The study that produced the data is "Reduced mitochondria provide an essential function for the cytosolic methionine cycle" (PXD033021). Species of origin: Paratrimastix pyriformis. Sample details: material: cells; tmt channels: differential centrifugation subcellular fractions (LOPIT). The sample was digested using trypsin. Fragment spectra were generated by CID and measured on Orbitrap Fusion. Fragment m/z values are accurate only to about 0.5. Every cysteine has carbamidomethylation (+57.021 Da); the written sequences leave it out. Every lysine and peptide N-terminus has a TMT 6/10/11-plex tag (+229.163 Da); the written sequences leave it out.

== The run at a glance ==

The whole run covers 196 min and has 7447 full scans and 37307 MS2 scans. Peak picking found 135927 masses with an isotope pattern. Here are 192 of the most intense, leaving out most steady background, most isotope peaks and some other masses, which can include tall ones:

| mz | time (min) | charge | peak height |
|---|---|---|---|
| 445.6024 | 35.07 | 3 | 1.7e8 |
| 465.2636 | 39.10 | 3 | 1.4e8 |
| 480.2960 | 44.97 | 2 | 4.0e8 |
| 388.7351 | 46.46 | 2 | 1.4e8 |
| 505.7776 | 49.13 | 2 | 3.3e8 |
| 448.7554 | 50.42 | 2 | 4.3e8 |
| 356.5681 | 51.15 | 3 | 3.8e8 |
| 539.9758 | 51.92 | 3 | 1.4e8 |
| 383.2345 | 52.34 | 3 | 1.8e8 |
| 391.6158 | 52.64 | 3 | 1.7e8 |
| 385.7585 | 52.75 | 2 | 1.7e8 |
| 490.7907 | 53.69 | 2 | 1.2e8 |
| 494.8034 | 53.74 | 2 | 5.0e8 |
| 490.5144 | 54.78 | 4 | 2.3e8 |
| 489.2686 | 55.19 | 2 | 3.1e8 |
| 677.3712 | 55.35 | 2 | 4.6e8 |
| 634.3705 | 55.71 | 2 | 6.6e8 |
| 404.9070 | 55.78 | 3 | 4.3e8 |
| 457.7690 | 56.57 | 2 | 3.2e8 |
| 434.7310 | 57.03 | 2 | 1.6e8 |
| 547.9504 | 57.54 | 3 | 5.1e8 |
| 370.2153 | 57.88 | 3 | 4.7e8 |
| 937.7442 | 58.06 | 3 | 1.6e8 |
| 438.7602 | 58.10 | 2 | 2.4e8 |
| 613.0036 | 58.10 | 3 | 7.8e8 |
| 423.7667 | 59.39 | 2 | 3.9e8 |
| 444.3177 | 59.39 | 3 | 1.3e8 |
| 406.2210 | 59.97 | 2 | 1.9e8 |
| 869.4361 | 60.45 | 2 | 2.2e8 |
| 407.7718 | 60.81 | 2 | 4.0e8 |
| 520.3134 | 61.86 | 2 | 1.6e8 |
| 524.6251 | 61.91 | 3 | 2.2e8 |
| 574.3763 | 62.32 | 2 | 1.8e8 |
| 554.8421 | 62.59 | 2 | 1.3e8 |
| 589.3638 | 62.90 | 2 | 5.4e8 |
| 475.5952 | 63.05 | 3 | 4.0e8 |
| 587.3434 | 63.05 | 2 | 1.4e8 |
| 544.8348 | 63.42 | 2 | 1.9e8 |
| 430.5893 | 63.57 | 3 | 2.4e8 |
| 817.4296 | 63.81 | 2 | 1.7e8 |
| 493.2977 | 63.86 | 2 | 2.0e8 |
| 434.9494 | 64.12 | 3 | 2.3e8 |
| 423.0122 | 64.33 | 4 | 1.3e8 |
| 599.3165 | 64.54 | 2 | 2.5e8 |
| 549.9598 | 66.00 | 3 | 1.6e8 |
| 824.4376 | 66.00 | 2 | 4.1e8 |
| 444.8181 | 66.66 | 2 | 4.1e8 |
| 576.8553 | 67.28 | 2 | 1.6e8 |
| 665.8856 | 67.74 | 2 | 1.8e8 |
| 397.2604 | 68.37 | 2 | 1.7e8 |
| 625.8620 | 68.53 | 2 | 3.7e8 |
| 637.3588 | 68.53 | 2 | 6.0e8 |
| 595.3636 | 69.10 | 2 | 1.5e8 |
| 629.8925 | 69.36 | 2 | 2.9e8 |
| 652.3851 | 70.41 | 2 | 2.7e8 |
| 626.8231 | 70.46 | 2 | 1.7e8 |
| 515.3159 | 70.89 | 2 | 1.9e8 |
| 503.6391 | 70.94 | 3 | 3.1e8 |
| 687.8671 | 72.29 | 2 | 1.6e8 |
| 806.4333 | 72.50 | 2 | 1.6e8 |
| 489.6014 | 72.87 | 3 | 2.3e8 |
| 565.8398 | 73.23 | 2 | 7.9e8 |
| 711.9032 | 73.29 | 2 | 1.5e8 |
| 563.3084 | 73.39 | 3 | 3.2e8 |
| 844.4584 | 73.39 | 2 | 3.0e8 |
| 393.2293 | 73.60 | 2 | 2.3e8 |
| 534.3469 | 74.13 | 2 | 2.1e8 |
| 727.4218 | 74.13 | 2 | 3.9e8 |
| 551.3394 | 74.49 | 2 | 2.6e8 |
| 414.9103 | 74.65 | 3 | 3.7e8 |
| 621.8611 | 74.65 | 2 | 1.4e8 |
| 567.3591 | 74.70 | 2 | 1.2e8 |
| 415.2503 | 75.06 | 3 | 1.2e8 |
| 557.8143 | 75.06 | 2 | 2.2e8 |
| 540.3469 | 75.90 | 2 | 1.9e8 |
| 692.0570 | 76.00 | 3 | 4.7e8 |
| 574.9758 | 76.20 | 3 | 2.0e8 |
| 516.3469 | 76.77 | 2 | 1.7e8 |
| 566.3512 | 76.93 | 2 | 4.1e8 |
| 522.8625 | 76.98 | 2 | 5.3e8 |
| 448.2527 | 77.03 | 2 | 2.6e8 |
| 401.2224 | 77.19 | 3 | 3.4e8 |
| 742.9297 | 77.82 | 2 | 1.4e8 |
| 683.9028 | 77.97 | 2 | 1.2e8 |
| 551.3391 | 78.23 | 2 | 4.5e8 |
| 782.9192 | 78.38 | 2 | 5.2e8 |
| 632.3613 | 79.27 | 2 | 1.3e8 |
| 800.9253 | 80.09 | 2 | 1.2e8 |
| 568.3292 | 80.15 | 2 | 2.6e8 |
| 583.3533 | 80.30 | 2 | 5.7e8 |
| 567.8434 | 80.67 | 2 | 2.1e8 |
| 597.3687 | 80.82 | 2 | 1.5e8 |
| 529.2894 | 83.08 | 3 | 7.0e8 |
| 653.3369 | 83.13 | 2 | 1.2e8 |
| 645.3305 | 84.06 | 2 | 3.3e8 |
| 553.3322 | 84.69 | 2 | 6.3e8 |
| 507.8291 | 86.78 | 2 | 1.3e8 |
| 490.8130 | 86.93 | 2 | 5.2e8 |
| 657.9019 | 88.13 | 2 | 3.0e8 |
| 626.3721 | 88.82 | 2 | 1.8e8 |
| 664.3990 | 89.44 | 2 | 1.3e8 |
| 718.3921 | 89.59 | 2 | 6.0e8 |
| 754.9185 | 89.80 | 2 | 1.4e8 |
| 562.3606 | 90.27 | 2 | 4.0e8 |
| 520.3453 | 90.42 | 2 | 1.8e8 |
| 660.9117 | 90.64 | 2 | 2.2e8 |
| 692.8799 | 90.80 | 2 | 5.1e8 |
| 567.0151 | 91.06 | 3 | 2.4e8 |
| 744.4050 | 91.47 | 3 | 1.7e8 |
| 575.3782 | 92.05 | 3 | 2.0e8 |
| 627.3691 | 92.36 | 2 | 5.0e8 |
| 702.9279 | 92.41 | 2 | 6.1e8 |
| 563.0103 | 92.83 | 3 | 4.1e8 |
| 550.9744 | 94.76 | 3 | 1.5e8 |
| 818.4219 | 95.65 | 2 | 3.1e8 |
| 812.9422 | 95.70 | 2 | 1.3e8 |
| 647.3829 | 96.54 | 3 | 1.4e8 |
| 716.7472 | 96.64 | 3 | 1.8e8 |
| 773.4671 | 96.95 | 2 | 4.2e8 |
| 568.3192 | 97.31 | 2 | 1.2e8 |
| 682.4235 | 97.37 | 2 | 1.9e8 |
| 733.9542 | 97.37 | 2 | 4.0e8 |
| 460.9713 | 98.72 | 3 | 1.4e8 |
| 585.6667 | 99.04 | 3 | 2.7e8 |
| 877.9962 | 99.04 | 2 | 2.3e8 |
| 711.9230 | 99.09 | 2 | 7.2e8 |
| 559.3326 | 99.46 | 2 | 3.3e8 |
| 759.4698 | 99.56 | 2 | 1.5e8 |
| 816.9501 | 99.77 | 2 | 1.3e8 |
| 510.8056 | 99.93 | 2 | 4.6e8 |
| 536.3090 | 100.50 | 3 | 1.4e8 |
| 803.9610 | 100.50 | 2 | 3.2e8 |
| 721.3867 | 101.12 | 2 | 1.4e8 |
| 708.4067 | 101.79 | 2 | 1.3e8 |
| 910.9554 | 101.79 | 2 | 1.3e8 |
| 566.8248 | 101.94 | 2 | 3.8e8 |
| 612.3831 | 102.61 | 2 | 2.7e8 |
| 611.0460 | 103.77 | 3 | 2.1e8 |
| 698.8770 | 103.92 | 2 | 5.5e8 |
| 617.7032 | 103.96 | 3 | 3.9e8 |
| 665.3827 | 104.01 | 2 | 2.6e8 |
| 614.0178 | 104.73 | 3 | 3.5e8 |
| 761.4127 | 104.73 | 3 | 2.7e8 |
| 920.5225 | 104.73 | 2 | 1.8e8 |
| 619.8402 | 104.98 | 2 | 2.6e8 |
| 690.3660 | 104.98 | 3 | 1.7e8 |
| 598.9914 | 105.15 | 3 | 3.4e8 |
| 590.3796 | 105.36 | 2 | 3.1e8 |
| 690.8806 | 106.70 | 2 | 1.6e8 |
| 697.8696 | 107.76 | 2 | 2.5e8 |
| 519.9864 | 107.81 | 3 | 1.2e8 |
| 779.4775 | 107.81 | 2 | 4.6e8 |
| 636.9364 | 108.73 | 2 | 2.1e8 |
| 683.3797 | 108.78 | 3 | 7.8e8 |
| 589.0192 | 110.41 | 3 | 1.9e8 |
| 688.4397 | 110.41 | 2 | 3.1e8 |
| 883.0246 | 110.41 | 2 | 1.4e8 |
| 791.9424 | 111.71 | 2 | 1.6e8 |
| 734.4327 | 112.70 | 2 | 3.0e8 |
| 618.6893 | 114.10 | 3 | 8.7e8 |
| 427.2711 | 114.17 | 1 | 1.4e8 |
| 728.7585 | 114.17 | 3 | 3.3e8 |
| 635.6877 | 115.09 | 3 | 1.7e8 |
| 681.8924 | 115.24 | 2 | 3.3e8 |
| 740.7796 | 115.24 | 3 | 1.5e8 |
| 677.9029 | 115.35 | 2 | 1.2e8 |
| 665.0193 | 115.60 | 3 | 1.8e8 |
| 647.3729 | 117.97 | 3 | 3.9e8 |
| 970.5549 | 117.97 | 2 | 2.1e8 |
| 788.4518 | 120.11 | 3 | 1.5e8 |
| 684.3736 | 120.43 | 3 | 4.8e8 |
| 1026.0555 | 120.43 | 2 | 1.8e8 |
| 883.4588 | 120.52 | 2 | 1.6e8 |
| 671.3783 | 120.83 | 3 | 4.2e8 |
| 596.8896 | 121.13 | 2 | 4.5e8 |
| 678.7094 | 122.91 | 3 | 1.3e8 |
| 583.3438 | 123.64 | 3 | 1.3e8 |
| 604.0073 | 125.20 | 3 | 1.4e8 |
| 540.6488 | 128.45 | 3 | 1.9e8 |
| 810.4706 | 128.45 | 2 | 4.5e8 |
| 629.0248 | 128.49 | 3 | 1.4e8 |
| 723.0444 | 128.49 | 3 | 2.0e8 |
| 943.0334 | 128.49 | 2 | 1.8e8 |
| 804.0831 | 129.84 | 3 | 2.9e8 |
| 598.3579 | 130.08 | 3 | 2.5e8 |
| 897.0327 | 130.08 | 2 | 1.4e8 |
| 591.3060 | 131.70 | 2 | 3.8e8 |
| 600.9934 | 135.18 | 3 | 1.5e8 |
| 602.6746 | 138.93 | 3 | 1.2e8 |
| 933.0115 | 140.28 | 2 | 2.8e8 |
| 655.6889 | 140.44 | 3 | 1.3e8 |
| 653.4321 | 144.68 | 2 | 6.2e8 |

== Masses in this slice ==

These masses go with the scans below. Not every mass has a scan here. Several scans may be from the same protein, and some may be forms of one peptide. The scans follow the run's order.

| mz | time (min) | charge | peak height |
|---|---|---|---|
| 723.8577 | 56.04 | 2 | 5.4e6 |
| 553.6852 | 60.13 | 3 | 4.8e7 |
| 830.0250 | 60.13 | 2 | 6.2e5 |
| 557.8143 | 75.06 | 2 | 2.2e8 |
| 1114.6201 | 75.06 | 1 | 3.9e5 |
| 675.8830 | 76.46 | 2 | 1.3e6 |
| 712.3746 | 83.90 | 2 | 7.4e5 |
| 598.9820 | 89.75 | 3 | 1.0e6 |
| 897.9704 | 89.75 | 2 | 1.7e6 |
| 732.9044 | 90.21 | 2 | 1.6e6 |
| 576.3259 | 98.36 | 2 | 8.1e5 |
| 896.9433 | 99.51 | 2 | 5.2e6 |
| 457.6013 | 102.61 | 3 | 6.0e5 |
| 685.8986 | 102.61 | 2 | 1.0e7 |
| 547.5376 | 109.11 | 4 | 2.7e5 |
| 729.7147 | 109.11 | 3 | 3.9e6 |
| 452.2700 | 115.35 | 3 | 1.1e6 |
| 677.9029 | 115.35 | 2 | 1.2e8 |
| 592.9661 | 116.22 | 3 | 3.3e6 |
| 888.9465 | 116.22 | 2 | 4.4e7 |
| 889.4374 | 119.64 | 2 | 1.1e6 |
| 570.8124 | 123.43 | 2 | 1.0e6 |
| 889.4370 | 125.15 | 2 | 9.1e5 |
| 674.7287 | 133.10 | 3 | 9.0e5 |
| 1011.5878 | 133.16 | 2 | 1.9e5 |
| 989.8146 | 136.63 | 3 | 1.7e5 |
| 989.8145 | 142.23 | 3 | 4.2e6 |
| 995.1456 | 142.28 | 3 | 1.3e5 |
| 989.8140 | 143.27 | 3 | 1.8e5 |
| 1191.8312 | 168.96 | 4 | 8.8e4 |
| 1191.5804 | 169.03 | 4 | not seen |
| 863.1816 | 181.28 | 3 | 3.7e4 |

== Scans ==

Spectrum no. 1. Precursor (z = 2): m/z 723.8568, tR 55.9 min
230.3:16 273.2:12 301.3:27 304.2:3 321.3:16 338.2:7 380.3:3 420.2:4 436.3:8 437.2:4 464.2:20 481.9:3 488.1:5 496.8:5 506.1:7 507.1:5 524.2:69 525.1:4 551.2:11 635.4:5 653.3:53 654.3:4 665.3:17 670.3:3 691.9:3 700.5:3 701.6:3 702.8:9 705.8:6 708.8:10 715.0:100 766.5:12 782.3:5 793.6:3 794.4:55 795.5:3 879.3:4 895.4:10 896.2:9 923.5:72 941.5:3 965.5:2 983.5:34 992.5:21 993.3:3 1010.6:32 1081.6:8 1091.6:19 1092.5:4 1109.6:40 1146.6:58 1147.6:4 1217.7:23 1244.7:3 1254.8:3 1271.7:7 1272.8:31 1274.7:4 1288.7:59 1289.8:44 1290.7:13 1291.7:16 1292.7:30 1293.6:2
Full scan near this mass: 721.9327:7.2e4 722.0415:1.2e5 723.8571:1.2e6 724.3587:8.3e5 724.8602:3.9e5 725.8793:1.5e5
First choice: AYSNEESVYR - almost certain, 99%
Protein: Cysteine proteinase 3 (PAPYR_4422, A0ABQ8UKC4)
Explained peaks:
a1	273.2
b1	301.3
y2-17	321.3
y2	338.2
y3-17	420.2
a2	436.3
b2	464.2
y4	524.2
y4 13C	525.1
b3	551.2
y5-18	635.4
y5	653.3
y5 13C	654.3
b4	665.3
p-18^2+	715.0
a5	766.5
y6	782.3
b5	794.4
b5 13C	795.5
b6	923.5
y8-18	965.5
y8	983.5
b7-18	992.5
b7-18 13C	993.3
b7	1010.6
a8	1081.6
b8-18	1091.6
b8	1109.6
y9	1146.6
y9 13C	1147.6
a9	1244.7
b9-18	1254.8
b9	1272.8

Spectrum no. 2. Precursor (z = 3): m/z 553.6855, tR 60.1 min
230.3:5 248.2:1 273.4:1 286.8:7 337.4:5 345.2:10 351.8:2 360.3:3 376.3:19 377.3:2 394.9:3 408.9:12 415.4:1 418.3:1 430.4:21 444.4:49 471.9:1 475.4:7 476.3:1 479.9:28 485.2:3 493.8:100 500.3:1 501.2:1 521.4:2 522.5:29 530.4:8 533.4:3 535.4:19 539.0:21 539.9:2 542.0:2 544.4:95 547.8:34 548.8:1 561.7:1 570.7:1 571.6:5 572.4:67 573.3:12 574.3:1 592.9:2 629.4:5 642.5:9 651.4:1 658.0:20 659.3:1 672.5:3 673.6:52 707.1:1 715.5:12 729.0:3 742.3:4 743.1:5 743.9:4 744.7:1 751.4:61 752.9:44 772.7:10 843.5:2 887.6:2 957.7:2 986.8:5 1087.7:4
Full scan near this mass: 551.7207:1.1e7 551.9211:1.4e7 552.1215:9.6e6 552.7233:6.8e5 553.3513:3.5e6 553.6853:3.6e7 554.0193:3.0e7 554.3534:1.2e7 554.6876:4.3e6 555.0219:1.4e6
First choice: DKNAVTPVK - almost certain, 99%
Protein: Cysteine proteinase 3 (PAPYR_4422, A0ABQ8UKC4)
Explained peaks:
y3^2+	286.8
y4^2+	337.4
b1	345.2
y1	376.3
y1 13C	377.3
b3^2+	408.9
b4^2+	444.4
y2	475.4
y2 13C	476.3
b5^2+	493.8
b6-18^2+	535.4
b6^2+	544.4
p-18^3+	547.8
y3	572.4
y3 13C	573.3
b8^2+	642.5
y8^2+	658.0
y4	673.6
y5	772.7
y6	843.5
b5	986.8
b6	1087.7

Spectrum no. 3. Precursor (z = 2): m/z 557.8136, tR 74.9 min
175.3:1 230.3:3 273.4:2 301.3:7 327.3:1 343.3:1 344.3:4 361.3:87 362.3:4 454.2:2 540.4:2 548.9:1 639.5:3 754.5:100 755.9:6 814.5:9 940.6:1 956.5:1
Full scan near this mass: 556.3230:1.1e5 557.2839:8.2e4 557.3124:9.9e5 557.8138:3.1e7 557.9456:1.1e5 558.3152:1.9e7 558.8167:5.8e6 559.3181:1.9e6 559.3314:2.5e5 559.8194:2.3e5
First choice: APAAVDWR - almost certain, 99%
Protein: Cysteine proteinase 3 (PAPYR_4422, A0ABQ8UKC4)
Explained peaks:
y1	175.3
a1	273.4
b1	301.3
y2-18	343.3
y2-17	344.3
y2	361.3
y2 13C	362.3
b4	540.4
b5	639.5
b6	754.5
y7	814.5
b7	940.6

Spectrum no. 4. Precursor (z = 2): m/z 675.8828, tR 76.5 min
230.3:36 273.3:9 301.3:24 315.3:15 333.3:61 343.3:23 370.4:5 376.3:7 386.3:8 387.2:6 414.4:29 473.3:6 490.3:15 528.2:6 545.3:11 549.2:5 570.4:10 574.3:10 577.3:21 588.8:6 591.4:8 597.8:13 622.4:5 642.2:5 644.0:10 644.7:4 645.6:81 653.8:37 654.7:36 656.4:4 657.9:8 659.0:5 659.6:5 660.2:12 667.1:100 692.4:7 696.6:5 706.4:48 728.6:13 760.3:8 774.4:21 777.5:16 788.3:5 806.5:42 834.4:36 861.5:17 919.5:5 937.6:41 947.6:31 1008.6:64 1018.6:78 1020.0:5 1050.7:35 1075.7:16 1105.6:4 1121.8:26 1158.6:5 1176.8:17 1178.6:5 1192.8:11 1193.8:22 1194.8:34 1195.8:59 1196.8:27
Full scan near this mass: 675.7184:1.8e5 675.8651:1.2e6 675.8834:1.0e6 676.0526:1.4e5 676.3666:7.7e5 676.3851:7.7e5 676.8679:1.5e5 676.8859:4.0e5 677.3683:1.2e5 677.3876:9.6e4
First choice: ALYEAGIQTR - almost certain, 99%
Protein: Uncharacterized protein (PAPYR_6162, A0ABQ8UG00)
Explained peaks:
a1	273.3
b1	301.3
a2 or y3-18	386.3
b2	414.4
a3	549.2
y5	574.3
b3	577.3
y6	645.6
p-18^2+	667.1
b4	706.4
y7	774.4
b5	777.5
b6	834.4
y8	937.6
b7	947.6
y9	1050.7
b8	1075.7
b9-18	1158.6
b9	1176.8

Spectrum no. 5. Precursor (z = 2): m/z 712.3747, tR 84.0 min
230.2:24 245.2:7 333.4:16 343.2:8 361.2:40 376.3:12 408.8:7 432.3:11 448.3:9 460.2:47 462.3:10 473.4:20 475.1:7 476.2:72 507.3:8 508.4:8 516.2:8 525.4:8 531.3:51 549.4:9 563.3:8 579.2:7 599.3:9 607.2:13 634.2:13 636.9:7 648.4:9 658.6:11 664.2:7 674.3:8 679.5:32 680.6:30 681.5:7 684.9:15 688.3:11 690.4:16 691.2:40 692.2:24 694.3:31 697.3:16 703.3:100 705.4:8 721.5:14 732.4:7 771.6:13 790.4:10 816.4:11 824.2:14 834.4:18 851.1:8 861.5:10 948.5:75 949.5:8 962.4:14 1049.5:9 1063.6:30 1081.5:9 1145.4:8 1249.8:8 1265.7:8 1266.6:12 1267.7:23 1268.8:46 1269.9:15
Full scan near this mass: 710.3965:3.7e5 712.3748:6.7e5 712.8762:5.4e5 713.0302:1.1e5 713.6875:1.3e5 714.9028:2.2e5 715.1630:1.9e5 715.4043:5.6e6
First choice: MDSASLQSLSR - almost certain, 99%
Protein: Uncharacterized protein (PAPYR_6162, A0ABQ8UG00)
Explained peaks:
y2-17	245.2
b1	361.2
a2	448.3
y4	462.3
b2	476.2
b3	563.3
b4	634.2
y7	790.4
b6-18	816.4
b6	834.4
y8	861.5
y9	948.5
y9 13C	949.5
b7	962.4
b8	1049.5
y10	1063.6

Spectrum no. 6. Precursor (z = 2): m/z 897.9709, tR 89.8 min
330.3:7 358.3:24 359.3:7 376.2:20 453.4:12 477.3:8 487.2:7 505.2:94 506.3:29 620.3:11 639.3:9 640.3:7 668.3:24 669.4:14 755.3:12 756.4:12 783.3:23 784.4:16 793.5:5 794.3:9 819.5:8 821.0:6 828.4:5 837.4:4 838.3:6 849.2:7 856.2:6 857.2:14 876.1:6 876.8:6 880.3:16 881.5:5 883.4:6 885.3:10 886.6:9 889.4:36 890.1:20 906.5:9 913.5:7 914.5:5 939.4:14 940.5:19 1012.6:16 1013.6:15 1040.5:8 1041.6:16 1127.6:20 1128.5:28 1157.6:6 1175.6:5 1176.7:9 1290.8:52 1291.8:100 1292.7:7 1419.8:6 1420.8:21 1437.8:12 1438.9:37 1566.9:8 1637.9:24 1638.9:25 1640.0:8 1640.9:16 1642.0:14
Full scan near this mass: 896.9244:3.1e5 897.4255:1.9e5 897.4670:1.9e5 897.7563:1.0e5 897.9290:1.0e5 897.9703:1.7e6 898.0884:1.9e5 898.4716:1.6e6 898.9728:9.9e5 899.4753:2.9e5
First choice: QFYSTGVYDEK - almost certain, 99%
Protein: Cysteine proteinase 3 (PAPYR_4422, A0ABQ8UKC4)
Explained peaks:
a1	330.3
b1	358.3
y1	376.2
a2	477.3
y2 or b2	505.2
y3	620.3
b3	668.3
b4	755.3
y4	783.3
a5	828.4
b5-18	838.3
b5	856.2
p-18^2+	889.4
b6	913.5
y6	939.4
b7	1012.6
y7	1040.5
y8	1127.6
b8-18	1157.6
b8	1175.6
y9	1290.8
y10	1437.8

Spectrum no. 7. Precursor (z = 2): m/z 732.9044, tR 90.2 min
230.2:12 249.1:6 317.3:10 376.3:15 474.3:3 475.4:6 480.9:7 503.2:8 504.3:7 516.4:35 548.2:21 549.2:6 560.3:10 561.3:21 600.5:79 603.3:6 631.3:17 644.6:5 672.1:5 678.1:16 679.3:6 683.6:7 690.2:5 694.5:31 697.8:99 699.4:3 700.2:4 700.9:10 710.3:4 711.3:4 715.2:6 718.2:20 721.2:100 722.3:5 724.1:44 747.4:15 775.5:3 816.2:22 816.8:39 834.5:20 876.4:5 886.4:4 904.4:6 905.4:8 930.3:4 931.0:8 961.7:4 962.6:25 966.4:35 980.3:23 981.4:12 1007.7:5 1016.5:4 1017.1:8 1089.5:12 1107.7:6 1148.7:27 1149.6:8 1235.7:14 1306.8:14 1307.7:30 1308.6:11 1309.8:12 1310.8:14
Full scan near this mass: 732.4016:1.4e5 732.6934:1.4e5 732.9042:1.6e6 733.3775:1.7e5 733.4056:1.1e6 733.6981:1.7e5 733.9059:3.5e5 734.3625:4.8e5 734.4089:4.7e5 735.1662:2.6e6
First choice: SWGASWGQK - almost certain, 99%
Protein: Cysteine proteinase 3 (PAPYR_4422, A0ABQ8UKC4)
Explained peaks:
b1	317.3
y1	376.3
a2	475.4
b2	503.2
b3	560.3
y3	561.3
a4	603.3
b4	631.3
b5-18	700.2
b5	718.2
p-18^2+	724.1
y4	747.4
y5	834.5
a6	876.4
b6-18	886.4
b6	904.4
y6	905.4
b7	961.7
y7	962.6
b8	1089.5
y8	1148.7
y8 13C	1149.6

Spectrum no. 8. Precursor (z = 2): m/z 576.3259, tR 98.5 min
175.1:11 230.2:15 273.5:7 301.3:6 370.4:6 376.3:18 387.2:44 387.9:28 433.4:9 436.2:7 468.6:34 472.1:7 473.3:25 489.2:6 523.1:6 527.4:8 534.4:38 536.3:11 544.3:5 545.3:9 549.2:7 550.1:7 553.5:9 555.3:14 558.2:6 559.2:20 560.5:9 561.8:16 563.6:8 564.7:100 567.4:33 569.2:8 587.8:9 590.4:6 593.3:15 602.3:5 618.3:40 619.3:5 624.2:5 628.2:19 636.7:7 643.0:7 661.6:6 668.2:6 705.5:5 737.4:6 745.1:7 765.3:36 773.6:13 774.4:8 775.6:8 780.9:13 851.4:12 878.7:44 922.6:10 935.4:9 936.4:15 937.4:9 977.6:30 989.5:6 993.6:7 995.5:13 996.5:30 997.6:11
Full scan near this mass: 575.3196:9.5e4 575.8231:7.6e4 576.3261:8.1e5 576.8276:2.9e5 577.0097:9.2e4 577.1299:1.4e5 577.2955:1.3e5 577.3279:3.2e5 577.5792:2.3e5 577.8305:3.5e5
First choice: AGMEFLVR - almost certain, 99%
Protein: Uncharacterized protein (PAPYR_6162, A0ABQ8UG00)
Explained peaks:
y1	175.1
b1	301.3
y3	387.2
b3	489.2
y4	534.4
p-18^2+	567.4
a4	590.4
b4	618.3
b4 13C	619.3
a5	737.4
b5	765.3
y7	851.4
b7	977.6

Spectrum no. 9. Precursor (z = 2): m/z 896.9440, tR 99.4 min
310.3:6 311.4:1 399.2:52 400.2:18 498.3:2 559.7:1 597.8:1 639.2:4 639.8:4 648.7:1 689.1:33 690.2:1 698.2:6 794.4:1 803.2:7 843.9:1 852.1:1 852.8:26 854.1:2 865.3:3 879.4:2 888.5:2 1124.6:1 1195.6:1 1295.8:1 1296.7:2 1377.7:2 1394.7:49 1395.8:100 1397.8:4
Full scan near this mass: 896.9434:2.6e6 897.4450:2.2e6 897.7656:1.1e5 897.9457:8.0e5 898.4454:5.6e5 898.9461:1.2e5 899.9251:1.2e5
First choice: NQCGEASM(ox)ATVPIVA - about even, 60% / something else - about even, 40%
Protein: Cysteine proteinase 3 (PAPYR_4422, A0ABQ8UKC4), if the peptide is right
Explained peaks:
y4	399.2
y4 13C	400.2
y5	498.3
b4	689.1
b4 13C	690.2
b11	1394.7

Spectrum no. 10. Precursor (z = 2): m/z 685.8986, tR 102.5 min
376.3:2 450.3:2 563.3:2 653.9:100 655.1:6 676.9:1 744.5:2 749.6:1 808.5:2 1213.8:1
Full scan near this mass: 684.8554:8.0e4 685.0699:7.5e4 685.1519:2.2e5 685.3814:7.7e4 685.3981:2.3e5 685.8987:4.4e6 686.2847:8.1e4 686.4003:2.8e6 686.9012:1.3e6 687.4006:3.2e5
First choice: GYIWM(ox)VK - highly likely, 90%
Protein: Cysteine proteinase 3 (PAPYR_4422, A0ABQ8UKC4)
Explained peaks:
y1	376.3
b2	450.3
b3	563.3
b4	749.6
y4	808.5

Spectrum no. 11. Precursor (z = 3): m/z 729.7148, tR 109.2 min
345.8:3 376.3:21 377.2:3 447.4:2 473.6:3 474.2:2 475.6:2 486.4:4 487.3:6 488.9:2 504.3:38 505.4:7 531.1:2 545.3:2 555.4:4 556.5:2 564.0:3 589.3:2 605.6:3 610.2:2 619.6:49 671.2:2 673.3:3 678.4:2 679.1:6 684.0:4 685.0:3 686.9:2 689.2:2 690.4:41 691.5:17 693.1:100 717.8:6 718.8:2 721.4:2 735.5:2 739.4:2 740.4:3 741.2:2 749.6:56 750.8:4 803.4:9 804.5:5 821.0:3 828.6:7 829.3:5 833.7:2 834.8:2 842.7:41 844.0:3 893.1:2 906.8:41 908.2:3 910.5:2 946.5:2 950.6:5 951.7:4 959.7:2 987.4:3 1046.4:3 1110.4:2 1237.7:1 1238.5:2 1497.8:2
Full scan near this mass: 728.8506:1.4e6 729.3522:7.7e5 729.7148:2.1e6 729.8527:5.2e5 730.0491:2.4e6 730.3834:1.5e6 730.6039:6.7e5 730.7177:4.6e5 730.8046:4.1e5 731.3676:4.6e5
First choice: FHSESEYQFLWQK - almost certain, 99%
Protein: Cysteine proteinase 3 (PAPYR_4422, A0ABQ8UKC4)
Explained peaks:
y3^2+	345.8
y1	376.3
y2-17	487.3
y2	504.3
y2 13C	505.4
b7^2+	555.4
b8^2+	619.6
y3-17	673.3
b9-18^2+	684.0
y3	690.4
y3 13C	691.5
b9^2+	693.1
b10-18^2+	740.4
b10^2+	749.6
y4	803.4
y4 13C	804.5
y11-18^2+	828.6
b11^2+	842.7
b12^2+	906.8
b6	946.5
y5	950.6
b10	1497.8

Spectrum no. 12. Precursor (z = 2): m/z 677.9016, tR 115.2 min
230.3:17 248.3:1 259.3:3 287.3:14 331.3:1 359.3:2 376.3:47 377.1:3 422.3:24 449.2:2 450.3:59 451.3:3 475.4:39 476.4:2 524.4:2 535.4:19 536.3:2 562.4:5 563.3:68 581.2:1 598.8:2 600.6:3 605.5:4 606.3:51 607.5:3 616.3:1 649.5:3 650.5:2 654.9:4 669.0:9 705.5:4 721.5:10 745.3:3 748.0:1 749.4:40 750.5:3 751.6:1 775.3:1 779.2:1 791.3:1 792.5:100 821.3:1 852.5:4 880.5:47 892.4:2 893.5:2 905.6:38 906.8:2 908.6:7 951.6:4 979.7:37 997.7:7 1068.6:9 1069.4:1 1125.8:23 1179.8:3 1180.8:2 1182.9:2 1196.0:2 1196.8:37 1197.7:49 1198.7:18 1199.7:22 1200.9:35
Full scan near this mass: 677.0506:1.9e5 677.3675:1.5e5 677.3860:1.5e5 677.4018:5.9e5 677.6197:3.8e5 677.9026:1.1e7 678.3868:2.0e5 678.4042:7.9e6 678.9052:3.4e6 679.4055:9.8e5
Compared with scan 10, the neutral mass is about 15.99 Da lighter. Recurring here: that scan's b2, b3, b4 and y1. Shifted by that mass: scan 10's y4 to 792.5.
First choice: GYIWMVK - almost certain, 99%
Protein: Cysteine proteinase 3 (PAPYR_4422, A0ABQ8UKC4)
Explained peaks:
a1	259.3
b1	287.3
y1	376.3
a2	422.3
b2	450.3
b2 13C	451.3
y2	475.4
y2 13C	476.4
a3	535.4
b3	563.3
y3	606.3
y3 13C	607.5
p-18^2+	669.0
a4	721.5
b4	749.4
b4 13C	750.5
y4	792.5
a5	852.5
b5	880.5
y5	905.6
a6	951.6
b6	979.7
y6	1068.6

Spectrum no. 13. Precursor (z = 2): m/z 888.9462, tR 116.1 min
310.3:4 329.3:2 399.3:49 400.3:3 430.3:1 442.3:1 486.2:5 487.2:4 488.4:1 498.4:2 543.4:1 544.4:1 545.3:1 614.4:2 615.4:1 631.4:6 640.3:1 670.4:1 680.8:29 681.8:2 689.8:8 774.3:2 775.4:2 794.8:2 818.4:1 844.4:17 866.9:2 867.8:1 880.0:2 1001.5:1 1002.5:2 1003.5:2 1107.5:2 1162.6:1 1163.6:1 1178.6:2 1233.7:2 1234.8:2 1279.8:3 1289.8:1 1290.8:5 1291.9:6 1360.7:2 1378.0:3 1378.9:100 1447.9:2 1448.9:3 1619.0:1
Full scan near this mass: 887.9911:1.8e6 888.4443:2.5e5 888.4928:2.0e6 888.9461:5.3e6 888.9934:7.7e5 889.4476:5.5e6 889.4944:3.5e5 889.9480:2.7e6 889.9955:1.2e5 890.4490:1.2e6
First choice: NQCGEASMATVPIVA - highly likely, 90%
Protein: Cysteine proteinase 3 (PAPYR_4422, A0ABQ8UKC4)
Explained peaks:
y4	399.3
y4 13C	400.3
y5	498.4
p-18^2+	880.0
b8	1107.5
b9	1178.6
b10	1279.8
b11-18	1360.7
b11	1378.9

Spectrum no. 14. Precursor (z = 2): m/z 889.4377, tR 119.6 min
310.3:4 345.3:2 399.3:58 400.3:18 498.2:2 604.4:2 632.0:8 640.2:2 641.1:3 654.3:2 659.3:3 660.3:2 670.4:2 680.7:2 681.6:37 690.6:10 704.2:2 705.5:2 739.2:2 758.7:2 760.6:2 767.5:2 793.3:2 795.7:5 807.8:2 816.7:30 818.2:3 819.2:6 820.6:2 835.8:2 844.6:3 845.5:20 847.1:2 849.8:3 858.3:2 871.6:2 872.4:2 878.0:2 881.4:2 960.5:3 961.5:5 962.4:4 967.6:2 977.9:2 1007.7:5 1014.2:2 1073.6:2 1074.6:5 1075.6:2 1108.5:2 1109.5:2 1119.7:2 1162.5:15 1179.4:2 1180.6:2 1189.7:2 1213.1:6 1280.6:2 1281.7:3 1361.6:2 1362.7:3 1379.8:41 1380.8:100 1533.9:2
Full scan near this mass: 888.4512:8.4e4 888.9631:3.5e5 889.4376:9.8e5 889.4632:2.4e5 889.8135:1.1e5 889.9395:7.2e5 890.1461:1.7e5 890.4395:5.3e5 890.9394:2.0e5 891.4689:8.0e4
First choice: N(deam)QCGEASMATVPIVA - about even, 55% / NQ(deam)CGEASMATVPIVA - less likely, 20% / something else - less likely, 25%
The fragments leave the site open.
Protein: Cysteine proteinase 3 (PAPYR_4422, A0ABQ8UKC4), if the peptide is right
Explained peaks (best match):
b1	345.3
y4	399.3
y4 13C	400.3
b4	690.6
b7-17	960.5
b8	1108.5
b8 13C	1109.5
b9-17	1162.5
b9	1179.4
b11-17	1362.7
b11	1379.8

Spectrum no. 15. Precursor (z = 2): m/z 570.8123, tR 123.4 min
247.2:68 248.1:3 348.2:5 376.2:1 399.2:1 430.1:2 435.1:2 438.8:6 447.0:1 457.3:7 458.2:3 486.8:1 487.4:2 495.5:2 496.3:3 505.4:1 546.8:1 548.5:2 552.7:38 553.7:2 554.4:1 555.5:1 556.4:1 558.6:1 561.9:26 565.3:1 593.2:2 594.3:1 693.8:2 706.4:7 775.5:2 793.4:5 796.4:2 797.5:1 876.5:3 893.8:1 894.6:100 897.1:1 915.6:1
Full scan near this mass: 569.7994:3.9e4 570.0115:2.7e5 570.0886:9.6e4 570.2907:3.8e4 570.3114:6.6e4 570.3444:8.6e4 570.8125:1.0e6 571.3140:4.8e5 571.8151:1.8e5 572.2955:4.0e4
First choice: SLYLSTPM - almost certain, 99%
Protein: Cysteine proteinase 3 (PAPYR_4422, A0ABQ8UKC4)
Explained peaks:
y2	247.2
y3	348.2
y5	548.5
p-18^2+	561.9
b3	593.2
b3 13C	594.3
b4	706.4
b5	793.4
b6-18	876.5
b6	894.6

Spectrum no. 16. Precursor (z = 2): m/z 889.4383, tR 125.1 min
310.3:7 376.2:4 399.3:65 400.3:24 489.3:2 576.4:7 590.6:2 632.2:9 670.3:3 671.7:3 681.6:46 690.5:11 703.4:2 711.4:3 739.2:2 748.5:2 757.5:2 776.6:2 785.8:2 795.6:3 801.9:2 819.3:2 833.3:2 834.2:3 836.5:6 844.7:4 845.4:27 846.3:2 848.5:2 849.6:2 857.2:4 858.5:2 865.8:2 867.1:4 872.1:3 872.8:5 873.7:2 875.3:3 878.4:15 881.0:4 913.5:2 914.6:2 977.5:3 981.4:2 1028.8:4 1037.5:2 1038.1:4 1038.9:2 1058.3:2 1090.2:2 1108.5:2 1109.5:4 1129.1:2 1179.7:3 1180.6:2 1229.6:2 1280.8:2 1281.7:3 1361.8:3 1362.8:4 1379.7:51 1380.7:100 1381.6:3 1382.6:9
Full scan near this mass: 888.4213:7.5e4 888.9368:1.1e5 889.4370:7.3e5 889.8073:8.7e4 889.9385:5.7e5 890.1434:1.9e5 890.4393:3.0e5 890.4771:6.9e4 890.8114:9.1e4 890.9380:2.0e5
First choice: NQ(deam)CGEASMATVPIVA - about even, 45% / N(deam)QCGEASMATVPIVA - about even, 40% / something else - less likely, 15%
The fragments leave the site open.
Protein: Cysteine proteinase 3 (PAPYR_4422, A0ABQ8UKC4)
Explained peaks (best match):
y4	399.3
y4 13C	400.3
b4	690.5
b7	977.5
b8	1108.5
b9	1179.7
b9 13C	1180.6
b11-18	1361.8
b11	1379.7

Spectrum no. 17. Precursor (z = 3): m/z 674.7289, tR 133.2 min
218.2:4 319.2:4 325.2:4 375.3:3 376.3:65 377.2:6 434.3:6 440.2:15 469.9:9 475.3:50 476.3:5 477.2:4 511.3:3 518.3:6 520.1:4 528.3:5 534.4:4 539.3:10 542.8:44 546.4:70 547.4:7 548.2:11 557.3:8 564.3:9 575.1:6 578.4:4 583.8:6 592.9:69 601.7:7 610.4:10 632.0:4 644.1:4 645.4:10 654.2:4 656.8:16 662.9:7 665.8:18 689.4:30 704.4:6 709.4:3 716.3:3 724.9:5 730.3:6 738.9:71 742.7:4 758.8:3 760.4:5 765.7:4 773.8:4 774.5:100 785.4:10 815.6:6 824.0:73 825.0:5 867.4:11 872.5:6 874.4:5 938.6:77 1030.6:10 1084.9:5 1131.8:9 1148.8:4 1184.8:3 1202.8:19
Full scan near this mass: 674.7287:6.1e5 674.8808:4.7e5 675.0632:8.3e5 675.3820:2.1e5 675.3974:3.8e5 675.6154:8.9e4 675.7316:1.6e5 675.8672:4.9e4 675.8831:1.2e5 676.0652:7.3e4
First choice: VFVEYAPLNDVAVK - almost certain, 99%
Protein: Uncharacterized protein (PAPYR_6162, A0ABQ8UG00)
Explained peaks:
y1	376.3
y1 13C	377.2
b6^2+	469.9
y2	475.3
b7^2+	518.3
y8^2+	542.8
y3	546.4
b3-18	557.3
y9^2+	578.4
b9^2+	632.0
y4	645.4
b10^2+	689.4
b4	704.4
b11^2+	738.9
y5	760.4
b13^2+	824.0
b5	867.4
y6	874.4
b6	938.6
b8	1148.8

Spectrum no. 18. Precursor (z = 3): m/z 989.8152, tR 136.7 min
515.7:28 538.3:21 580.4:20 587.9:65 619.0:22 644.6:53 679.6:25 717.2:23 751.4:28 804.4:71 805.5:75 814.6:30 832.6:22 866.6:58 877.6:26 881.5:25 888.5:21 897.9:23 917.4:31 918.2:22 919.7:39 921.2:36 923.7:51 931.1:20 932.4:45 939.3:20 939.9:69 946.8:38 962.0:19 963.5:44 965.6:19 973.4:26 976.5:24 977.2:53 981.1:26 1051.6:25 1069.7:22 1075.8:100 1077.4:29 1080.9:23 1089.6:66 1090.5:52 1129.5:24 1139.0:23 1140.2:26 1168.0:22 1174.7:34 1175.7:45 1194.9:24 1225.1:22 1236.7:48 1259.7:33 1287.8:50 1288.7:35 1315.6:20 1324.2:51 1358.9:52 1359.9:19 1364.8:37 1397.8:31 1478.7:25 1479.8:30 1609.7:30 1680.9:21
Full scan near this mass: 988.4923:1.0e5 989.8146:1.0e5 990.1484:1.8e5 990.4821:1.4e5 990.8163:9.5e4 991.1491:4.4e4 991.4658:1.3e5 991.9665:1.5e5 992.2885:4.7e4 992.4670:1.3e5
First choice: FNAQNN(deam)GVVLAMNQFGDLSHEEFR - less likely, 30% / FN(deam)AQNNGVVLAMNQFGDLSHEEFR - less likely, 25% / FNAQ(deam)NNGVVLAMNQFGDLSHEEFR - less likely, 20% / FNAQN(deam)NGVVLAMNQFGDLSHEEFR - less likely, 15%
The fragments leave the site open.
Protein: Cysteine proteinase 3 (PAPYR_4422, A0ABQ8UKC4)
Explained peaks (best match):
y4	580.4
y10^2+	619.0
y6	804.4
y13^2+	805.5
b14^2+	866.6
y15-18^2+	888.5
y7	917.4
y7 13C	918.2
b6	919.7
b15-18^2+	931.1
b15^2+	939.9
b7	976.5
b8	1075.8
y9	1089.6
y9 13C	1090.5
b9	1174.7
b20^2+ or y21-18^2+	1194.9
y10	1236.7
b10	1287.8
b10 13C	1288.7
b11	1358.9
b11 13C	1359.9
y11	1364.8
y12	1478.7
y13	1609.7
y14	1680.9

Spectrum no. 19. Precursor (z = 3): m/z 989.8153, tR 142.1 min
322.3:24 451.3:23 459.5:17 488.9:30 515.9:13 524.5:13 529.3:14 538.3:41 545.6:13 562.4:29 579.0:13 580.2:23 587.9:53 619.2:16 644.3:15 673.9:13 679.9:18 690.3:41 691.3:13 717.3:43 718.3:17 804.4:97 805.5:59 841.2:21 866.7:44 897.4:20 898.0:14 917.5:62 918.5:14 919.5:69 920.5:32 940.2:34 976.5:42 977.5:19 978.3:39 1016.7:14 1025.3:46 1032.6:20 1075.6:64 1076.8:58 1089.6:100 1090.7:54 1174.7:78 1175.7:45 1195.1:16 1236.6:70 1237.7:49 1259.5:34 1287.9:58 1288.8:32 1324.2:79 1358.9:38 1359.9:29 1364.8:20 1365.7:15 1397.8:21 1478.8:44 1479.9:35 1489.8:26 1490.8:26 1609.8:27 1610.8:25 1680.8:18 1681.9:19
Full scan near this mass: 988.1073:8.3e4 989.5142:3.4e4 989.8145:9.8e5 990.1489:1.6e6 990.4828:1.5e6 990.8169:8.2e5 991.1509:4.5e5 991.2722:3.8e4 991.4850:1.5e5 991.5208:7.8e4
First choice: FNAQNN(deam)GVVLAMNQFGDLSHEEFR - more likely than not, 65% / FNAQN(deam)NGVVLAMNQFGDLSHEEFR - less likely, 15% / FNAQ(deam)NNGVVLAMNQFGDLSHEEFR - less likely, 10%
The fragments leave the site open.
Protein: Cysteine proteinase 3 (PAPYR_4422, A0ABQ8UKC4)
Explained peaks (best match):
y2	322.3
y3	451.3
y7^2+	459.5
b7^2+	488.9
y9^2+	545.6
b3	562.4
y4	580.2
y10^2+	619.2
b11^2+	679.9
b4	690.3
b4 13C	691.3
y5	717.3
y5 13C	718.3
y6	804.4
y14^2+	841.2
b14^2+	866.7
y15^2+	897.4
y7	917.5
y7 13C	918.5
b6	919.5
b6 13C	920.5
b15^2+	940.2
b7	976.5
b7 13C	977.5
y18^2+	1025.3
y8	1032.6
b8	1075.6
y9	1089.6
y9 13C	1090.7
b9	1174.7
b9 13C	1175.7
y10	1236.6
y10 13C	1237.7
b21^2+	1259.5
b10	1287.9
b10 13C	1288.8
b11	1358.9
b11 13C	1359.9
y11	1364.8
y11 13C	1365.7
y12	1478.8
y12 13C	1479.9
b12	1489.8
b12 13C	1490.8
y13	1609.8
y13 13C	1610.8
y14	1680.8
y14 13C	1681.9

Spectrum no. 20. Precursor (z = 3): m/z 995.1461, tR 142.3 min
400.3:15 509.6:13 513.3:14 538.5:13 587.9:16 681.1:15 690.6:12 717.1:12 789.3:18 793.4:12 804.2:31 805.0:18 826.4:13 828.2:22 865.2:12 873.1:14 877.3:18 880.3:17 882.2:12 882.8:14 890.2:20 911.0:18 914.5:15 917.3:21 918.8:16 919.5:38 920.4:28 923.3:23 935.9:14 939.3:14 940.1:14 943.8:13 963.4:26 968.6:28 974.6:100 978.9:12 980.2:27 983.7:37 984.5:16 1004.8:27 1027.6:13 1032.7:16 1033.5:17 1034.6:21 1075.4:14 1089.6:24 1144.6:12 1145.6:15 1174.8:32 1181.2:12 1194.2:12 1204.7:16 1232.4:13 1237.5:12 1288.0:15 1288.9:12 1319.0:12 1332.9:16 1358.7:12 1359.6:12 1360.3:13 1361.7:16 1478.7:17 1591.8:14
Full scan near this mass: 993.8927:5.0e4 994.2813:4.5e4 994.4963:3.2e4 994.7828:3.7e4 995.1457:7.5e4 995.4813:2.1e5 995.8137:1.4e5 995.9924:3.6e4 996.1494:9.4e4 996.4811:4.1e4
First choice: FNAQNN(deam)GVVLAM(ox)NQFGDLSHEEFR - more likely than not, 75% / FNAQN(deam)NGVVLAM(ox)NQFGDLSHEEFR - less likely, 15%
The fragments leave the site open.
Protein: Cysteine proteinase 3 (PAPYR_4422, A0ABQ8UKC4)
Explained peaks (best match):
b4	690.6
y6	804.2
y6 13C	805.0
y7	917.3
b6	919.5
b6 13C	920.4
y17^2+	1004.8
y9	1089.6
b9	1174.8
b11	1358.7
b11 13C	1359.6
y12	1478.7

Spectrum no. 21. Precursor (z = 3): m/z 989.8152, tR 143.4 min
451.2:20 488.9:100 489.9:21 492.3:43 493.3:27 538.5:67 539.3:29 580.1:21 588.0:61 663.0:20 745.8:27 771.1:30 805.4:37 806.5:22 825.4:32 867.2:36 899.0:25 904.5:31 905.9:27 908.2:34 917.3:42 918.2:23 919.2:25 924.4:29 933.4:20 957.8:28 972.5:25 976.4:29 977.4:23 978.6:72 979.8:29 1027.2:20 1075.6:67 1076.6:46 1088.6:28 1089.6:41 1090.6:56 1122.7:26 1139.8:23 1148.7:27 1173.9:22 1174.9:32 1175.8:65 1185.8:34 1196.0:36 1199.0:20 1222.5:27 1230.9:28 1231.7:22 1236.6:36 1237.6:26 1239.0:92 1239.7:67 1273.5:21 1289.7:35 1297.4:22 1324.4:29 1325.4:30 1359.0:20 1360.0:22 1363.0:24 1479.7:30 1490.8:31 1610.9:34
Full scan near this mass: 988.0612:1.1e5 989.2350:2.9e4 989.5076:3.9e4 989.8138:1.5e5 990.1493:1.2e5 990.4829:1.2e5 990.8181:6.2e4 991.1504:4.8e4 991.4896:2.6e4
First choice: FN(deam)AQNNGVVLAMNQFGDLSHEEFR - about even, 50% / FNAQN(deam)NGVVLAMNQFGDLSHEEFR - less likely, 20% / FNAQNN(deam)GVVLAMNQFGDLSHEEFR - less likely, 20% / FNAQ(deam)NNGVVLAMNQFGDLSHEEFR - less likely, 5%
The fragments leave the site open.
Protein: Cysteine proteinase 3 (PAPYR_4422, A0ABQ8UKC4)
Explained peaks (best match):
y3	451.2
b2	492.3
b12^2+	745.8
b5 or y13^2+	805.4
y7	917.3
y7 13C	918.2
b7	976.4
b8	1075.6
b8 13C	1076.6
y9	1089.6
b20-18^2+	1185.8
y10	1236.6
y10 13C	1237.6
y22^2+	1239.0

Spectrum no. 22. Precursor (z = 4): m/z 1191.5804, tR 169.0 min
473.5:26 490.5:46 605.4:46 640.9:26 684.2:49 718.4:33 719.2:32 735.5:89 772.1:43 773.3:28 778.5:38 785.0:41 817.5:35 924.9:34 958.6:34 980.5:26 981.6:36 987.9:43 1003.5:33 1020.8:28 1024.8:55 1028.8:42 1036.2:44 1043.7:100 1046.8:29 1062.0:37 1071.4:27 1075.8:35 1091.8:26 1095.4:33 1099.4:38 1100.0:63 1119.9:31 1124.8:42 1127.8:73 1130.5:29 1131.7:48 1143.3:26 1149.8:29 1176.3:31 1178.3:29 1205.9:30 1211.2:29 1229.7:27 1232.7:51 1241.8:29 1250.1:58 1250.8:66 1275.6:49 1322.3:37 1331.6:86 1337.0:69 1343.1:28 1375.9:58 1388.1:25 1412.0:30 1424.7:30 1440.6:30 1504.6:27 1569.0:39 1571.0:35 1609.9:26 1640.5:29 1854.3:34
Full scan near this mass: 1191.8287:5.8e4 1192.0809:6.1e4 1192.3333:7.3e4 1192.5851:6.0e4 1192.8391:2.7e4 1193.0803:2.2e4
First choice: NQLVSLSEQQLVDCATSYGNEGCNGGLMTEGIQYVIDNK - highly likely, 90%
Protein: Cysteine proteinase 3 (PAPYR_4422, A0ABQ8UKC4)
Explained peaks:
y2-17	473.5
y2	490.5
y3	605.4
y4	718.4
y5	817.5
y6	980.5
y17^2+	1071.4
y7-17	1091.8
y21^2+	1250.1
y22^2+	1331.6
b12	1569.0

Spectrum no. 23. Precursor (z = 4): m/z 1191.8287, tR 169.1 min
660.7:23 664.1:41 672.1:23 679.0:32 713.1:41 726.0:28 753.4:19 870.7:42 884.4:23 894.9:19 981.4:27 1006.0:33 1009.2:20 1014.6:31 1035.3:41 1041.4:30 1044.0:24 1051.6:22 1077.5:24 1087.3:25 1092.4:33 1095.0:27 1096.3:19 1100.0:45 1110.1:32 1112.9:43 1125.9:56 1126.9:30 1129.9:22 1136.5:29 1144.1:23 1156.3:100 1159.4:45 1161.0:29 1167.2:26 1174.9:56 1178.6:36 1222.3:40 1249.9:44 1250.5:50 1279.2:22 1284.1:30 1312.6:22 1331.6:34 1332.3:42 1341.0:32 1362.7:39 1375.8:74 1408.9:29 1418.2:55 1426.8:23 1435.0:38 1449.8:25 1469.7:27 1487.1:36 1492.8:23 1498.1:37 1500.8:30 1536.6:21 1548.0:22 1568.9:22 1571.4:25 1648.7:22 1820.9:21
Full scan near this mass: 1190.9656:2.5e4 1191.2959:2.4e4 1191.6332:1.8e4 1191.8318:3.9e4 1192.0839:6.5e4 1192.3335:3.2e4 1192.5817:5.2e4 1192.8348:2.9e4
First choice: NQLVSLSEQQLVDCATSYGNEGCNGGLMTEGIQYVIDN(deam)K - less likely, 30% / NQLVSLSEQQLVDCATSYGNEGCN(deam)GGLMTEGIQYVIDNK - less likely, 10% / NQLVSLSEQQLVDCATSYGN(deam)EGCNGGLMTEGIQYVIDNK - less likely, 5% / something else - about even, 55%
The fragments leave the site open.
Protein: Cysteine proteinase 3 (PAPYR_4422, A0ABQ8UKC4), if the peptide is right
Explained peaks (best match):
b5-18	753.4
b6	884.4
y6	981.4
y18^2+	1100.0
y21^2+	1250.5
y22^2+	1331.6
y10	1408.9
b11	1469.7
y11-17	1492.8
b12	1568.9
y28^2+	1648.7

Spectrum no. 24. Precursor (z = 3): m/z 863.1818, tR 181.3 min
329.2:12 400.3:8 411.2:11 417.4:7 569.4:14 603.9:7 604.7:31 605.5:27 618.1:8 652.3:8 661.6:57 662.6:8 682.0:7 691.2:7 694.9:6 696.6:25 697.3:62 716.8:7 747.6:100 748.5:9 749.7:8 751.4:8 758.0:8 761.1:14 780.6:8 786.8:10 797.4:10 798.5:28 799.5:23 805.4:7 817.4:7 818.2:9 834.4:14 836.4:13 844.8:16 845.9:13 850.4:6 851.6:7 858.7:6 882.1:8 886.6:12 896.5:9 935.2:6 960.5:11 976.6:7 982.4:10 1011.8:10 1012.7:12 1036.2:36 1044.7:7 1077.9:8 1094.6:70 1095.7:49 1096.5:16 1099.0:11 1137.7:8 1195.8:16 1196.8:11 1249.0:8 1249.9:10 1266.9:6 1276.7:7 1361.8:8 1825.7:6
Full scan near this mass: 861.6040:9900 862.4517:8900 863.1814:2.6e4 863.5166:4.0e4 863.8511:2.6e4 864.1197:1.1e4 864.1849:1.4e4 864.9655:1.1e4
First choice: APLSSLPLEALATPSLPVALLER - highly likely, 90%
Protein: Uncharacterized protein (PAPYR_5291, A0ABQ8UK32)
Explained peaks:
y3-17	400.3
y3	417.4
b9^2+	569.4
b10^2+	604.7
b11-18^2+	652.3
b11^2+	661.6
b12^2+	697.3
b13^2+	747.6
y7	797.4
b6	798.5
y17-18^2+	886.6
y10	1094.6
b9	1137.7
y11	1195.8
y11 13C	1196.8
y12	1266.9
y13-18	1361.8

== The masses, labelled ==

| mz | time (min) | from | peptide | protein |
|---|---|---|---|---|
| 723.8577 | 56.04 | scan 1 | AYSNEESVYR | Cysteine proteinase 3 (A0ABQ8UKC4) |
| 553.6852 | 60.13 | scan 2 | DKNAVTPVK | Cysteine proteinase 3 (A0ABQ8UKC4) |
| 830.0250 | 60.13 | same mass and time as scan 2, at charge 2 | DKNAVTPVK | Cysteine proteinase 3 (A0ABQ8UKC4) |
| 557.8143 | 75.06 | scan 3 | APAAVDWR | Cysteine proteinase 3 (A0ABQ8UKC4) |
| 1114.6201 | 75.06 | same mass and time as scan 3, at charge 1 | APAAVDWR | Cysteine proteinase 3 (A0ABQ8UKC4) |
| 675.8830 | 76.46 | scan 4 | ALYEAGIQTR | Uncharacterized protein (A0ABQ8UG00) |
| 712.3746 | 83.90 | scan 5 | MDSASLQSLSR | Uncharacterized protein (A0ABQ8UG00) |
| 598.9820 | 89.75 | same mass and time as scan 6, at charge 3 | QFYSTGVYDEK | Cysteine proteinase 3 (A0ABQ8UKC4) |
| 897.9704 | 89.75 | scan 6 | QFYSTGVYDEK | Cysteine proteinase 3 (A0ABQ8UKC4) |
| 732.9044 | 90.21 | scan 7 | SWGASWGQK | Cysteine proteinase 3 (A0ABQ8UKC4) |
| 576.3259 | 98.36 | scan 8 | AGMEFLVR | Uncharacterized protein (A0ABQ8UG00) |
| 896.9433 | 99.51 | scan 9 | NQCGEASM(ox)ATVPIVA (uncertain) | Cysteine proteinase 3 (A0ABQ8UKC4), if the peptide is right |
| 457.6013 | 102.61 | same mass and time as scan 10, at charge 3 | GYIWM(ox)VK | Cysteine proteinase 3 (A0ABQ8UKC4) |
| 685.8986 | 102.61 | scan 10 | GYIWM(ox)VK | Cysteine proteinase 3 (A0ABQ8UKC4) |
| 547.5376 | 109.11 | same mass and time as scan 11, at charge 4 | FHSESEYQFLWQK | Cysteine proteinase 3 (A0ABQ8UKC4) |
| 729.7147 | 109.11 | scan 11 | FHSESEYQFLWQK | Cysteine proteinase 3 (A0ABQ8UKC4) |
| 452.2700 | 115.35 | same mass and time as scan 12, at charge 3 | GYIWMVK | Cysteine proteinase 3 (A0ABQ8UKC4) |
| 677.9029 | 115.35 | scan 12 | GYIWMVK | Cysteine proteinase 3 (A0ABQ8UKC4) |
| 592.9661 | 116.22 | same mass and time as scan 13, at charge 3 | NQCGEASMATVPIVA | Cysteine proteinase 3 (A0ABQ8UKC4) |
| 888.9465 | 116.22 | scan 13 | NQCGEASMATVPIVA | Cysteine proteinase 3 (A0ABQ8UKC4) |
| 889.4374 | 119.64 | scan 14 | N(deam)QCGEASMATVPIVA (uncertain) | Cysteine proteinase 3 (A0ABQ8UKC4), if the peptide is right |
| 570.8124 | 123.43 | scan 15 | SLYLSTPM | Cysteine proteinase 3 (A0ABQ8UKC4) |
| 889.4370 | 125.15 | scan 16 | NQ(deam)CGEASMATVPIVA (site uncertain) | Cysteine proteinase 3 (A0ABQ8UKC4) |
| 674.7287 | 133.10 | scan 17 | VFVEYAPLNDVAVK | Uncharacterized protein (A0ABQ8UG00) |
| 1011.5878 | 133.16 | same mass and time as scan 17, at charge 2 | VFVEYAPLNDVAVK | Uncharacterized protein (A0ABQ8UG00) |
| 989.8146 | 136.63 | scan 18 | FNAQNN(deam)GVVLAMNQFGDLSHEEFR (site uncertain) | Cysteine proteinase 3 (A0ABQ8UKC4) |
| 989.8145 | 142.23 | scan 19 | FNAQNN(deam)GVVLAMNQFGDLSHEEFR (site uncertain) | Cysteine proteinase 3 (A0ABQ8UKC4) |
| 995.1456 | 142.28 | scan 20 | FNAQNN(deam)GVVLAM(ox)NQFGDLSHEEFR (site uncertain) | Cysteine proteinase 3 (A0ABQ8UKC4) |
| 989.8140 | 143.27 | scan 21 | FN(deam)AQNNGVVLAMNQFGDLSHEEFR (site uncertain) | Cysteine proteinase 3 (A0ABQ8UKC4) |
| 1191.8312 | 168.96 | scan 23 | NQLVSLSEQQLVDCATSYGNEGCNGGLMTEGIQYVIDN(deam)K (only a guess) | Cysteine proteinase 3 (A0ABQ8UKC4), if the peptide is right |
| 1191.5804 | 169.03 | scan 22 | NQLVSLSEQQLVDCATSYGNEGCNGGLMTEGIQYVIDNK | Cysteine proteinase 3 (A0ABQ8UKC4) |
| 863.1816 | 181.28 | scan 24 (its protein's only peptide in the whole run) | APLSSLPLEALATPSLPVALLER | Uncharacterized protein (A0ABQ8UK32) (rests on one peptide) |

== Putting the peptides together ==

- Scans 1, 2, 3, 6, 7, 10, 11, 12, 13, 15, 16, 18, 19, 20, 21 and 22: 11 peptides of Cysteine proteinase 3 (PAPYR_4422, A0ABQ8UKC4). These scans cover residues 16-28, 36-45, 59-90, 107-123, 149-187, 251-261, 293-308 and 312-326 of its 326 residues. Scans 9, 14 and 23 may belong here too.
- Scans 4, 5, 8 and 17: 4 peptides of Uncharacterized protein (PAPYR_6162, A0ABQ8UG00). These scans cover residues 103-110, 146-156, 548-557 and 1053-1066 of its 1413 residues.